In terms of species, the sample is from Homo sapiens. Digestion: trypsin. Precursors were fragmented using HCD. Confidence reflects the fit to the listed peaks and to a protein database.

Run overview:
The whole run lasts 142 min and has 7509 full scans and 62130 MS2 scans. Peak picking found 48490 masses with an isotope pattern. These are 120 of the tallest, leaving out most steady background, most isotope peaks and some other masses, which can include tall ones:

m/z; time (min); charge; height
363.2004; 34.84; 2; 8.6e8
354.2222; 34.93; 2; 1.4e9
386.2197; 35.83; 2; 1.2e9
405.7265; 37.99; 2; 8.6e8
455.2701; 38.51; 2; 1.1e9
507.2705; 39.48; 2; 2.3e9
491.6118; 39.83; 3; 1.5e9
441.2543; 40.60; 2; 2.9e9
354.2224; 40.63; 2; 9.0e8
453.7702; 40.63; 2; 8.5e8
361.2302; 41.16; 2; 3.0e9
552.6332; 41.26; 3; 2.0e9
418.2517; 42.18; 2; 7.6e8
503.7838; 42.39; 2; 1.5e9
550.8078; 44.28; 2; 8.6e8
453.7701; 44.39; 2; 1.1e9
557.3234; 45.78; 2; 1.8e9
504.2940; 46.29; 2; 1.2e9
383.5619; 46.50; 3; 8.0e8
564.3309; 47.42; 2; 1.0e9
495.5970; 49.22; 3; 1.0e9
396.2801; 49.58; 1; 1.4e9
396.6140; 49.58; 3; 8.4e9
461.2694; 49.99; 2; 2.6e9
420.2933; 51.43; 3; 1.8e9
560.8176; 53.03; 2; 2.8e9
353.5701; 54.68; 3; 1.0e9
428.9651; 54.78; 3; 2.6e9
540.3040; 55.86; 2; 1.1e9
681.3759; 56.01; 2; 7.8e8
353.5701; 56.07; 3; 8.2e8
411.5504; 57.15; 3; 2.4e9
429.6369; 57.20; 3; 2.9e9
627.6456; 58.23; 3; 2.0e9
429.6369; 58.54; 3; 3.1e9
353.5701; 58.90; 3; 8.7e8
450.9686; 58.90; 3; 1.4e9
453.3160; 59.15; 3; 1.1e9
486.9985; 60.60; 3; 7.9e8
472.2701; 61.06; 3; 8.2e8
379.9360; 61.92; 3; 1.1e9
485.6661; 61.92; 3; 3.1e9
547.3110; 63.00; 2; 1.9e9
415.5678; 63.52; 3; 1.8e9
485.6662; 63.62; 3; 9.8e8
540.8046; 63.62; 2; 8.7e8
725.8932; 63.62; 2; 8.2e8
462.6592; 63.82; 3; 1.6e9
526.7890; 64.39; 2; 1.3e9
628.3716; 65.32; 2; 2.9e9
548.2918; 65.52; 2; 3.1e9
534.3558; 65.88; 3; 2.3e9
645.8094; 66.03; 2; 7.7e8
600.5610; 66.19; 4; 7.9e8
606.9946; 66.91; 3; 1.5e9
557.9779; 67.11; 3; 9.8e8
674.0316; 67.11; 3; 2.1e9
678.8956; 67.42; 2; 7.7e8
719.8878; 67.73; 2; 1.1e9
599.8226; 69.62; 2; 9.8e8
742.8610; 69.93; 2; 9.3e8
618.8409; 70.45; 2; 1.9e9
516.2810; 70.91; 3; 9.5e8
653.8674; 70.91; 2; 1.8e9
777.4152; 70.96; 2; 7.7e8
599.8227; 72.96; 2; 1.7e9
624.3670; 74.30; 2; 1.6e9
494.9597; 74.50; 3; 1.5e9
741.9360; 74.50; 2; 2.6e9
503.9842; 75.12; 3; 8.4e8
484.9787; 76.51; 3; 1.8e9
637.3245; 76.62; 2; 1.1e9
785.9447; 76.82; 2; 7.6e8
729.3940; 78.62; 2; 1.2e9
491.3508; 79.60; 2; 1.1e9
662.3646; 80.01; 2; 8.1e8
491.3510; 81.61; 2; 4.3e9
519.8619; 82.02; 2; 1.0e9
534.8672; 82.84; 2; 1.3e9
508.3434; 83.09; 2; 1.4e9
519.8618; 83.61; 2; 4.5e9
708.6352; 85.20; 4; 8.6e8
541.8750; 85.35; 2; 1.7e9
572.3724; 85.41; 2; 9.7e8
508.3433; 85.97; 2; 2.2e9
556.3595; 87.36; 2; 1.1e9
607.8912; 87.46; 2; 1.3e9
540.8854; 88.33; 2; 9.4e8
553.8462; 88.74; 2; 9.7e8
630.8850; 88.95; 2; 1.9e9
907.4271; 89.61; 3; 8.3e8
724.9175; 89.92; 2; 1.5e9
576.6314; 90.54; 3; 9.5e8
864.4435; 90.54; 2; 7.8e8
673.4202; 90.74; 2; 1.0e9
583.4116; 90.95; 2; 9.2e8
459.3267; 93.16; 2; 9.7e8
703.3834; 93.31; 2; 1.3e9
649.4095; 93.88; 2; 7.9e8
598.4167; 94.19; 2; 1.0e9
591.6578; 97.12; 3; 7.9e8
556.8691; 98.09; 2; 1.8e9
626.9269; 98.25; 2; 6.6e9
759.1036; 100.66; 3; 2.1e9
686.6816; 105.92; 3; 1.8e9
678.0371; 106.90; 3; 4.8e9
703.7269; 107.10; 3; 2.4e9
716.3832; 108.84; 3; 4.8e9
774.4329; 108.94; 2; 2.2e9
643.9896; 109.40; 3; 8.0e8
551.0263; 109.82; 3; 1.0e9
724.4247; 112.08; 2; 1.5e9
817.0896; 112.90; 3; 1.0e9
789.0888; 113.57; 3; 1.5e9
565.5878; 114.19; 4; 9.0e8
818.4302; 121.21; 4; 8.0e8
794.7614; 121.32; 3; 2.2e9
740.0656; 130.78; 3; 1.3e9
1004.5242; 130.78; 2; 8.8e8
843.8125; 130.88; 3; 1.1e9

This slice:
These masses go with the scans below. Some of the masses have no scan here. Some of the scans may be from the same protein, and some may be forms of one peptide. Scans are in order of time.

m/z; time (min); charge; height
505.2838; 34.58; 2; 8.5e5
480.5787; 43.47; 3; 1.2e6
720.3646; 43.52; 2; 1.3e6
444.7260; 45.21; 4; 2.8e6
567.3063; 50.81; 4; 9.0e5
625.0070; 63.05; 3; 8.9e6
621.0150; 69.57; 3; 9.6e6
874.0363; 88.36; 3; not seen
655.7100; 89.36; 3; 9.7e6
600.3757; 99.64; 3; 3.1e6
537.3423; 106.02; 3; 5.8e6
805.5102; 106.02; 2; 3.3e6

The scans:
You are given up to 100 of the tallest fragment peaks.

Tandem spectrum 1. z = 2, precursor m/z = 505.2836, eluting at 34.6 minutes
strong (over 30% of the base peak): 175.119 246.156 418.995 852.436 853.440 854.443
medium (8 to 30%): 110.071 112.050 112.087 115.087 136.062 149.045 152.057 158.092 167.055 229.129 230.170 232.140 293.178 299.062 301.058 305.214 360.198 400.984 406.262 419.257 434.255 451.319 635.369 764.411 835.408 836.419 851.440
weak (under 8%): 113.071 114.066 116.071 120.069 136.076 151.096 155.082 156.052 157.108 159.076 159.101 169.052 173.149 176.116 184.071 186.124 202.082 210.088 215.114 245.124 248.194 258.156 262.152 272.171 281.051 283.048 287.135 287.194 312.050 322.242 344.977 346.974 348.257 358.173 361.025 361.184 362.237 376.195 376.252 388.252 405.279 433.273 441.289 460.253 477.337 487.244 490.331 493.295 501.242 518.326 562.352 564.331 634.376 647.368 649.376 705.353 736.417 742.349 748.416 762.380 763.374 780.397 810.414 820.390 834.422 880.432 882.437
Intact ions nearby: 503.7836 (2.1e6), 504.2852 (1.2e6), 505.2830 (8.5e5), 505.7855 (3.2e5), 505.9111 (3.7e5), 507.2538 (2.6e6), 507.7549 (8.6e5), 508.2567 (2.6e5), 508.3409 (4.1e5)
Matches:
* [TMTpro]-ASATEAR [fairly high]
From: Huntingtin-interacting protein 1-related protein (HIP1R, O75146)
Peak annotations: 112.087 (Imm-R-17), 157.108 (y1-18), 158.092 (y1-17), 175.119 (y1), 229.129 (y2-17), 246.156 (y2), 305.214 (whole tag), 348.257 (a1), 358.173 (y3-17), 376.252 (b1), 635.369 (b4), 736.417 (a5), 764.411 (b5)

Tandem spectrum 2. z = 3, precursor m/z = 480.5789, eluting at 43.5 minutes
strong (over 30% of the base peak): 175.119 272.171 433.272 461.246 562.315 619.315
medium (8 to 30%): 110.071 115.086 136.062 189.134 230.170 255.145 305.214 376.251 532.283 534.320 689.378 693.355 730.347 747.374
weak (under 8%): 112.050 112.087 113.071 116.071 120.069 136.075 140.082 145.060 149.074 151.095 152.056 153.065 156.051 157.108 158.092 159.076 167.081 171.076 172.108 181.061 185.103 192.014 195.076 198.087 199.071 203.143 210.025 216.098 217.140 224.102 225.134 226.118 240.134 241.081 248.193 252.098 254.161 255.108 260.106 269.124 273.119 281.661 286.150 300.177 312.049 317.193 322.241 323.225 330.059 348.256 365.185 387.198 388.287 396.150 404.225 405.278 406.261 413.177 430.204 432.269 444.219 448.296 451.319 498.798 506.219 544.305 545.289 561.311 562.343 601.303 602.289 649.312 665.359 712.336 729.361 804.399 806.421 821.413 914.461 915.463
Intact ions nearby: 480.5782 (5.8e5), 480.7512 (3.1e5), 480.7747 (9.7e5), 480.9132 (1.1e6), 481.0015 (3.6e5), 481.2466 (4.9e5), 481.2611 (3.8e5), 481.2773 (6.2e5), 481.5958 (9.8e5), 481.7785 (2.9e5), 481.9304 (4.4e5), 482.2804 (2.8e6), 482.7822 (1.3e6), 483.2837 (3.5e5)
Matches:
* [TMTpro]-QEMQSAGSQR[Methyl] [medium]
From: Heterogeneous nuclear ribonucleoprotein A3 (HNRNPA3, P51991), if the peptide is right
Peak annotations: 145.060 (int(GS)), 159.076 (int(SA)), 172.108 (y1-17), 189.134 (y1), 198.087 (int(QS-18)), 216.098 (int(QS)), 255.108 (int(GSQ-18)), 260.106 (int(MQ)), 273.119 (int(GSQ)), 305.214 (whole tag), 317.193 (y2), 365.185 (y7-18(2+)), 387.198 (y3-17), 404.225 (y3), 405.278 (a1), 433.272 (b1), 444.219 (y4-17), 461.246 (y4), 532.283 (y5), 534.320 (a2), 544.305 (b2-18), 545.289 (b2-17), 562.315 (b2), 601.303 (y6-18), 602.289 (y6-17), 619.315 (y6), 665.359 (a3), 693.355 (b3), 729.361 (y7-18), 730.347 (y7-17), 747.374 (y7), 821.413 (b4)

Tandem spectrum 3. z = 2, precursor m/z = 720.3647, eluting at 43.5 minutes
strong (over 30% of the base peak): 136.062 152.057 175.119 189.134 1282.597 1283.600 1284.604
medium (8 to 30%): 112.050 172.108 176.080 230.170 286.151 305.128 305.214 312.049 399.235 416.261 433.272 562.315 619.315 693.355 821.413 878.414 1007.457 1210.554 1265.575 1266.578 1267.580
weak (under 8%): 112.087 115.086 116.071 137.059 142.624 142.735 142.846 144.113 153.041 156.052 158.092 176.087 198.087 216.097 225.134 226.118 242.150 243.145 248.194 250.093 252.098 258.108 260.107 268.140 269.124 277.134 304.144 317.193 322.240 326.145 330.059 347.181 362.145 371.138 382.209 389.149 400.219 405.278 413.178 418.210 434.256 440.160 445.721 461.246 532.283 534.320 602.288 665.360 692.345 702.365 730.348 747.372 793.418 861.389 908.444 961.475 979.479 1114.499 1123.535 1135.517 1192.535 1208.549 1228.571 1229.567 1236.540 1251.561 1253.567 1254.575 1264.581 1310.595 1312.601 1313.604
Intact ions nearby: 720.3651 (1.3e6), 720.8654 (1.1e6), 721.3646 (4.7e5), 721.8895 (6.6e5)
Matches:
* [TMTpro]-QEMQSAGSQR[Methyl] [fairly high]
From: Heterogeneous nuclear ribonucleoprotein A3 (HNRNPA3, P51991)
Peak annotations: 172.108 (y1-17), 189.134 (y1), 198.087 (int(SAG-18)), 216.097 (int(SAG)), 305.214 (whole tag), 317.193 (y2), 371.138 (int(EMQ-18)), 389.149 (int(EMQ)), 405.278 (a1), 433.272 (b1), 461.246 (y4), 532.283 (y5), 534.320 (a2), 562.315 (b2), 602.288 (y6-17), 619.315 (y6), 665.360 (a3), 693.355 (b3), 730.348 (y7-17), 747.372 (y7), 793.418 (a4), 821.413 (b4), 861.389 (y8-17), 878.414 (y8), 908.444 (b5), 961.475 (b6-18), 979.479 (b6), 1007.457 (y9), 1123.535 (b8)

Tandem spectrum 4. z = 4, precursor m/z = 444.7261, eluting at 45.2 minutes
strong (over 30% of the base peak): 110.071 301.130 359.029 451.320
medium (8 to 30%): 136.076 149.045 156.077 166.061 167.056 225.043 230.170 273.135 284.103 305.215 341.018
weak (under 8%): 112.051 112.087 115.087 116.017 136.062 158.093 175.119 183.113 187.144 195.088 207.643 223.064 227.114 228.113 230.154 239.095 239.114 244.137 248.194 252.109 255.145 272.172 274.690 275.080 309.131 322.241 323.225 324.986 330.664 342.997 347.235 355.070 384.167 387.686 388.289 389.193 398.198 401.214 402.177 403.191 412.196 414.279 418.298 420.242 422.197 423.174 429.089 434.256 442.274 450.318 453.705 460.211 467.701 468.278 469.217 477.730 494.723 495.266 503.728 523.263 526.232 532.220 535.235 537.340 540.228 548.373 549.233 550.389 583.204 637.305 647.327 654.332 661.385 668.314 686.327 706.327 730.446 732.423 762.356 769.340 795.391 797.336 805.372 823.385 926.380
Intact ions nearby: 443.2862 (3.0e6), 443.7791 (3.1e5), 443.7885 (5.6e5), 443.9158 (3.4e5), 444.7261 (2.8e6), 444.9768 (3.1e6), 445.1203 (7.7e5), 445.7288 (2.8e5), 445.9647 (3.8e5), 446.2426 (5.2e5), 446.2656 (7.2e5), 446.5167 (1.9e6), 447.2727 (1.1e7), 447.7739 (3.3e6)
Matches:
* YHTINGHNC[Carbamidomethyl]EVK[TMTpro] [high]
From: Heterogeneous nuclear ribonucleoprotein A3 (HNRNPA3, P51991)
Peak annotations: 110.071 (Imm-H), 136.076 (Imm-Y), 273.135 (a2), 301.130 (b2), 305.215 (whole tag), 309.131 (int(NGH)), 384.167 (b3-18), 402.177 (b3), 403.191 (b7-18(2+)), 412.196 (b7(2+)), 423.174 (int(NGHN)), 451.320 (y1), 460.211 (b8-18(2+)), 469.217 (b8(2+)), 540.228 (b9-18(2+)), 549.233 (b9(2+)), 550.389 (y2), 668.314 (b6-18), 686.327 (b6), 795.391 (a7), 805.372 (b7-18), 823.385 (b7)

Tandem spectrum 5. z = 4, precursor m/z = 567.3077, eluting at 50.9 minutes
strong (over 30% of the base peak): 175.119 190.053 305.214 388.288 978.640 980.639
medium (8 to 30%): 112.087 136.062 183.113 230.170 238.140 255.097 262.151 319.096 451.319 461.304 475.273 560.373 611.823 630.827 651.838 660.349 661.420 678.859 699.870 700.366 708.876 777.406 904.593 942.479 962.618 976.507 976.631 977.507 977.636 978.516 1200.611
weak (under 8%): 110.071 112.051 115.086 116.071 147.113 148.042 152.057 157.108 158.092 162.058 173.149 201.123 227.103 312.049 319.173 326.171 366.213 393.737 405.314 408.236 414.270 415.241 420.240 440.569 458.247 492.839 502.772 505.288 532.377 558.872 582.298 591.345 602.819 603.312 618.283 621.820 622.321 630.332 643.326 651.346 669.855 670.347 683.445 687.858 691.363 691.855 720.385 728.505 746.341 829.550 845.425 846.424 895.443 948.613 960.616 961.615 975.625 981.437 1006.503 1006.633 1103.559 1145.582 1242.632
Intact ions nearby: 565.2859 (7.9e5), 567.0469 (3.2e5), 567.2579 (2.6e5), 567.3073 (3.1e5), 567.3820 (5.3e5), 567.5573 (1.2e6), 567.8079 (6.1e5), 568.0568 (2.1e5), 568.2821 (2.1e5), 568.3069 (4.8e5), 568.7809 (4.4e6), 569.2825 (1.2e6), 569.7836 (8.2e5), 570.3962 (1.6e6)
Matches:
* [Acetyl]-M[Oxidation]EVK[TMTpro]PPPGRPQPDSGRR [low]
From: Heterogeneous nuclear ribonucleoprotein A3 (HNRNPA3, P51991), if the peptide is right
Peak annotations: 112.087 (Imm-R-17), 157.108 (y1-18), 158.092 (y1-17), 162.058 (a1), 175.119 (y1), 190.053 (b1), 238.140 (y4(2+)), 255.097 (b2-64), 305.214 (whole tag), 319.096 (b2), 408.236 (int(PPGR)), 440.569 (y12(3+)), 458.247 (y4-17), 475.273 (y4), 505.288 (int(PPPGR)), 602.819 (y11-18(2+)), 603.312 (y11-17(2+)), 611.823 (y11(2+)), 651.346 (y12-18(2+)), 651.838 (y12-17(2+)), 660.349 (y12(2+)), 661.420 (int(EVK[TMTpro])), 699.870 (y13-18(2+)), 700.366 (y13-17(2+)), 708.876 (y13(2+)), 895.443 (y8-17)

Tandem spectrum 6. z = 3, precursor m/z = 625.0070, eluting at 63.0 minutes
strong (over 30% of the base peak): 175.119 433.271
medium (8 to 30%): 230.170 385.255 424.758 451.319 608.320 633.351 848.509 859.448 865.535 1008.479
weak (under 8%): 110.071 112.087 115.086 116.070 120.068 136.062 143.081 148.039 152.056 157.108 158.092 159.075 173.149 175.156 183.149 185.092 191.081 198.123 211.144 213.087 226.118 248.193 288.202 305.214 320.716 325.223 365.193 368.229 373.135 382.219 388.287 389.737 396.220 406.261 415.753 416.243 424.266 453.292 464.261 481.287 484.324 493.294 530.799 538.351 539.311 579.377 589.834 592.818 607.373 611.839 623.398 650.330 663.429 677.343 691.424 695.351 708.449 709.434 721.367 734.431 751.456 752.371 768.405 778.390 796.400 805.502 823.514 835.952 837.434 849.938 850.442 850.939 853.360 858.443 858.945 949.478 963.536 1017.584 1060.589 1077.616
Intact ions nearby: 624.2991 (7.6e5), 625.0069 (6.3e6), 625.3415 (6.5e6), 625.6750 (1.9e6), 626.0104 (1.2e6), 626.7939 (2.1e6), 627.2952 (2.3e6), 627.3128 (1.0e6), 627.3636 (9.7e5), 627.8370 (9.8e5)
Matches:
* [TMTpro]-TSDSTPDPQRVPLR [high]
From: Nuclear pore complex protein Nup98-Nup96 (NUP98, P52948)
Peak annotations: 112.087 (Imm-R-17), 157.108 (y1-18), 158.092 (y1-17), 175.119 (y1), 183.149 (int(PL-28)), 185.092 (int(PD-28)), 198.123 (int(PQ-28)), 211.144 (int(PL)), 213.087 (int(PD)), 226.118 (int(PQ)), 288.202 (y2), 305.214 (whole tag), 320.716 (y5(2+)), 368.229 (y3-17), 382.219 (int(PQR)), 385.255 (y3), 406.261 (b1), 424.758 (y7-17(2+)), 433.271 (y7(2+)), 481.287 (int(PQRV)), 484.324 (y4), 493.294 (b2), 530.799 (y9-17(2+)), 539.311 (y9(2+)), 589.834 (y10(2+)), 608.320 (b3), 623.398 (y5-17), 633.351 (y11(2+)), 677.343 (b4-18), 691.424 (int(PQRVPL)), 695.351 (b4), 751.456 (y6-17), 768.405 (a5), 778.390 (b5-18), 796.400 (b5), 848.509 (y7-17), 865.535 (y7), 963.536 (y8-17), 1008.479 (b7), 1060.589 (y9-17), 1077.616 (y9)

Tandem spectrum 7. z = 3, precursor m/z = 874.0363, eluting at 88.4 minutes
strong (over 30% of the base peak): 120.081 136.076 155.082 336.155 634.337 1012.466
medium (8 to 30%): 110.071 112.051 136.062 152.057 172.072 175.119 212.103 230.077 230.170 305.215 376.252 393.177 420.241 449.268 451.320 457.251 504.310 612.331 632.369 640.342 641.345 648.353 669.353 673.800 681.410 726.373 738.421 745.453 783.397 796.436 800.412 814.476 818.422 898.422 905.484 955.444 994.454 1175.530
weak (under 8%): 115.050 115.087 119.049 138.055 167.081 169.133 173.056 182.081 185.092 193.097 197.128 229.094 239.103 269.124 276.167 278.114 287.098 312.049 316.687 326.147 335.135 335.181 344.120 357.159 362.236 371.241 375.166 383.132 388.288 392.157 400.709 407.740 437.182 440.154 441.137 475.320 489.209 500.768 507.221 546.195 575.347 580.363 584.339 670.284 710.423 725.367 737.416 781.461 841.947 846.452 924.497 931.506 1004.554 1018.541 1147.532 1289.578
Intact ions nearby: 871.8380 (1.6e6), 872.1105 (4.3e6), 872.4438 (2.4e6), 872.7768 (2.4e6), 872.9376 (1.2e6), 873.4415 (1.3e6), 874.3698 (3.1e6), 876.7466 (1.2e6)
Matches:
* [TMTpro]-GSYGGGDGGYNGFGGDGGNYGGGPGY [high]
From: Heterogeneous nuclear ribonucleoprotein A3 (HNRNPA3, P51991)
Peak annotations: 120.081 (Imm-F), 136.076 (Imm-Y), 172.072 (int(GGG)), 182.081 (y1), 212.103 (int(GGP)), 229.094 (int(GGN)), 230.077 (int(GGD)), 239.103 (y2), 269.124 (int(GGGP)), 278.114 (int(YGG)), 287.098 (int(GGGD)), 305.215 (whole tag), 335.135 (int(GYN)), 336.155 (y3), 344.120 (int(DGGN)), 362.236 (b1), 375.166 (y4-18), 392.157 (int(GGYN)), 393.177 (y4), 449.268 (b2), 507.221 (y6), 584.339 (a3), 612.331 (b3), 669.353 (b4), 670.284 (y7), 726.373 (b5), 783.397 (b6), 898.422 (b7), 955.444 (b8), 994.454 (b9-18), 1012.466 (b9), 1147.532 (a10), 1175.530 (b10), 1289.578 (b11)

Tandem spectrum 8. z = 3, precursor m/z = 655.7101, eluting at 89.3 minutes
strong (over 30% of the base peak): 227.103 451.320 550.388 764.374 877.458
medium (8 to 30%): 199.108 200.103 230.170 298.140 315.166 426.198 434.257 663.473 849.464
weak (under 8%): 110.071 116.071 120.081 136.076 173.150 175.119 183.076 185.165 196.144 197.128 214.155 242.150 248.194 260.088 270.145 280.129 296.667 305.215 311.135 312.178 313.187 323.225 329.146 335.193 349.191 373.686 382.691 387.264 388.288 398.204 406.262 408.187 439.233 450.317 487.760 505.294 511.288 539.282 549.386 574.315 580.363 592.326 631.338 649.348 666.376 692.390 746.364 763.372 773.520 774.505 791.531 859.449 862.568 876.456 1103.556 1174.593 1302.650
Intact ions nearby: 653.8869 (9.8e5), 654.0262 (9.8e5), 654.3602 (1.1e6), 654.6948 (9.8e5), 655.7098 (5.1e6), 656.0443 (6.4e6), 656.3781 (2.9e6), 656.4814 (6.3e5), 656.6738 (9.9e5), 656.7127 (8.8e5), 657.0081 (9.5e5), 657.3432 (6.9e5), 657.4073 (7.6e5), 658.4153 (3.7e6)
Matches:
* [TMTpro]-EASGDLPEAQIVK[TMTpro] [high]
From: Nuclear pore complex protein Nup98-Nup96 (NUP98, P52948)
Peak annotations: 199.108 (int(PE-28)), 200.103 (int(AQ)), 214.155 (int(QI-28)), 227.103 (int(PE)), 242.150 (int(QI)), 260.088 (int(SGD)), 280.129 (int(PEA-18)), 298.140 (int(PEA)), 305.215 (whole tag), 311.135 (int(EAQ-18)), 313.187 (int(AQI)), 329.146 (int(EAQ)), 406.262 (a1), 426.198 (int(PEAQ)), 434.257 (b1), 451.320 (y1), 505.294 (b2), 539.282 (int(PEAQI)), 550.388 (y2), 574.315 (b3-18), 592.326 (b3), 631.338 (b4-18), 649.348 (b4), 663.473 (y3), 746.364 (b5-18), 764.374 (b5), 773.520 (y4-18), 774.505 (y4-17), 791.531 (y4), 849.464 (a6), 859.449 (b6-18), 862.568 (y5), 877.458 (b6), 1103.556 (b8), 1174.593 (b9), 1302.650 (b10)

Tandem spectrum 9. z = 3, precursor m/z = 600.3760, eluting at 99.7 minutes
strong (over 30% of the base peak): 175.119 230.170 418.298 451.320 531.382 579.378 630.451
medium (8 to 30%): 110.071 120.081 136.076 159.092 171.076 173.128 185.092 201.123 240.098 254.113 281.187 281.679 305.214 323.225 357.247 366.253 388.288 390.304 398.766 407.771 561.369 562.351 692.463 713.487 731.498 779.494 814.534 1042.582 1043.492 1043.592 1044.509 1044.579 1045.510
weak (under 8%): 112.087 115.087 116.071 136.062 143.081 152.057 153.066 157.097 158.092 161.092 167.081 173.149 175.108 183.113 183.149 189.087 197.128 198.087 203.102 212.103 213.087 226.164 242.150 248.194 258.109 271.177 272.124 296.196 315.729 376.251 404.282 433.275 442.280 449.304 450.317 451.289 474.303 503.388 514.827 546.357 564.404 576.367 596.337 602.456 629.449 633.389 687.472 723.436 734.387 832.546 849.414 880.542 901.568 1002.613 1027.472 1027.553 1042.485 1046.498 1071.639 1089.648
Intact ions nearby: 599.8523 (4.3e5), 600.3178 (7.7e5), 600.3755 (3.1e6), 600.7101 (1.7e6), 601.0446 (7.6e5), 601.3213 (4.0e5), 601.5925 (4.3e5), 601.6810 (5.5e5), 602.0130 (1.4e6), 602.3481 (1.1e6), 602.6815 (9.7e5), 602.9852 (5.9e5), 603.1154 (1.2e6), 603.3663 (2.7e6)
Matches:
* [TMTpro]-LLVTTSTSLQK[TMTpro] [high]
From: Huntingtin-interacting protein 1-related protein (HIP1R, O75146)
Peak annotations: 161.092 (int(TS-28)), 171.076 (int(TS-18)), 173.128 (int(VT-28)), 175.108 (int(TT-28)), 183.113 (int(VT-18)), 185.092 (int(TT-18)), 189.087 (int(TS)), 201.123 (int(VT)), 203.102 (int(TT)), 226.164 (y1(2+)), 242.150 (int(LQ)), 281.679 (y2-17(2+)), 305.214 (whole tag), 390.304 (a1), 418.298 (b1), 451.320 (y1), 503.388 (a2), 531.382 (b2), 561.369 (y2-18), 562.351 (y2-17), 579.378 (y2), 602.456 (a3), 630.451 (b3), 692.463 (y3), 713.487 (b4-18), 731.498 (b4), 779.494 (y4), 814.534 (b5-18), 832.546 (b5), 880.542 (y5), 901.568 (b6-18), 1002.613 (b7-18), 1089.648 (b8-18)

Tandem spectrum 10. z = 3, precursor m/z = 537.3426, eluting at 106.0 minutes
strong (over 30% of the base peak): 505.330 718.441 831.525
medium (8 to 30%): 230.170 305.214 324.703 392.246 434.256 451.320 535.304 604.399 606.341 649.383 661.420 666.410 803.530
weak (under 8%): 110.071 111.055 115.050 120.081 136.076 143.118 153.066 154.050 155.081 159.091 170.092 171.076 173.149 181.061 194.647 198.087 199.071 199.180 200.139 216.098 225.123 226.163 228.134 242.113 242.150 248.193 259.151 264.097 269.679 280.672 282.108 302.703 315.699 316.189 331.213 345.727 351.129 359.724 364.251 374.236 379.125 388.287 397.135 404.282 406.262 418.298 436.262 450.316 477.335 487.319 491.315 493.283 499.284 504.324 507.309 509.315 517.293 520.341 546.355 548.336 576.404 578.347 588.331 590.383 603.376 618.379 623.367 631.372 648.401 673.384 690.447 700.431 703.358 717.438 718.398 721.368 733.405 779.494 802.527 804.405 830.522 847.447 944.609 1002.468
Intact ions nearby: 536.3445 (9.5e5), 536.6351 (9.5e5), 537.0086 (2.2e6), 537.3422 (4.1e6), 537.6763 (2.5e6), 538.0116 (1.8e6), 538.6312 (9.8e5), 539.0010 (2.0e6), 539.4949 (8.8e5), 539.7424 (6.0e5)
Matches:
* [TMTpro]-SLVGGLLQSK[TMTpro] [high]
From: Nuclear pore complex protein Nup98-Nup96 (NUP98, P52948)
Peak annotations: 115.050 (int(GG)), 198.087 (int(QS-18)), 216.098 (int(QS)), 226.163 (y1(2+)), 228.134 (int(GGL)), 242.150 (int(LQ)), 269.679 (y2(2+)), 305.214 (whole tag), 324.703 (y3-18(2+)), 364.251 (a1), 392.246 (b1), 451.320 (y1), 477.335 (a2), 487.319 (b2-18), 505.330 (b2), 520.341 (y2-18), 576.404 (a3), 604.399 (b3), 648.401 (y3-18), 649.383 (y3-17), 661.420 (b4), 666.410 (y3), 690.447 (a5), 700.431 (b5-18), 718.441 (b5), 779.494 (y4), 803.530 (a6), 831.525 (b6), 944.609 (b7)

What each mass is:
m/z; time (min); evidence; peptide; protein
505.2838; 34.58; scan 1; [TMTpro]-ASATEAR; HIP1R
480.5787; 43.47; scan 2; [TMTpro]-QEMQSAGSQR[Methyl] (uncertain); HNRNPA3, if the peptide is right
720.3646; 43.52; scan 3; [TMTpro]-QEMQSAGSQR[Methyl]; HNRNPA3
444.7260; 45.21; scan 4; YHTINGHNC[Carbamidomethyl]EVK[TMTpro]; HNRNPA3
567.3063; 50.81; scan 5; [Acetyl]-M[Oxidation]EVK[TMTpro]PPPGRPQPDSGRR (uncertain); HNRNPA3, if the peptide is right
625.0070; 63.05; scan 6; [TMTpro]-TSDSTPDPQRVPLR; NUP98
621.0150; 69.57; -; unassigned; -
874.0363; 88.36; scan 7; [TMTpro]-GSYGGGDGGYNGFGGDGGNYGGGPGY; HNRNPA3
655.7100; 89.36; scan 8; [TMTpro]-EASGDLPEAQIVK[TMTpro]; NUP98
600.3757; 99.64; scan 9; [TMTpro]-LLVTTSTSLQK[TMTpro]; HIP1R
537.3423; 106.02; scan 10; [TMTpro]-SLVGGLLQSK[TMTpro]; NUP98
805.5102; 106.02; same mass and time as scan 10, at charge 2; [TMTpro]-SLVGGLLQSK[TMTpro]; NUP98

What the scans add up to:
- Scans 1 and 9: 2 peptides of Huntingtin-interacting protein 1-related protein (HIP1R, O75146). These scans cover residues 440-446 and 836-846 of its 1068 residues.
- Scans 3, 4 and 7: 3 peptides of Heterogeneous nuclear ribonucleoprotein A3 (HNRNPA3, P51991). These scans cover residues 188-199, 205-214 and 258-283 of its 378 residues. Scans 2 and 5 may belong here too.
- Scans 6, 8 and 10: 3 peptides of Nuclear pore complex protein Nup98-Nup96 (NUP98, P52948). These scans cover residues 1043-1052, 1255-1267 and 1768-1781 of its 1817 residues.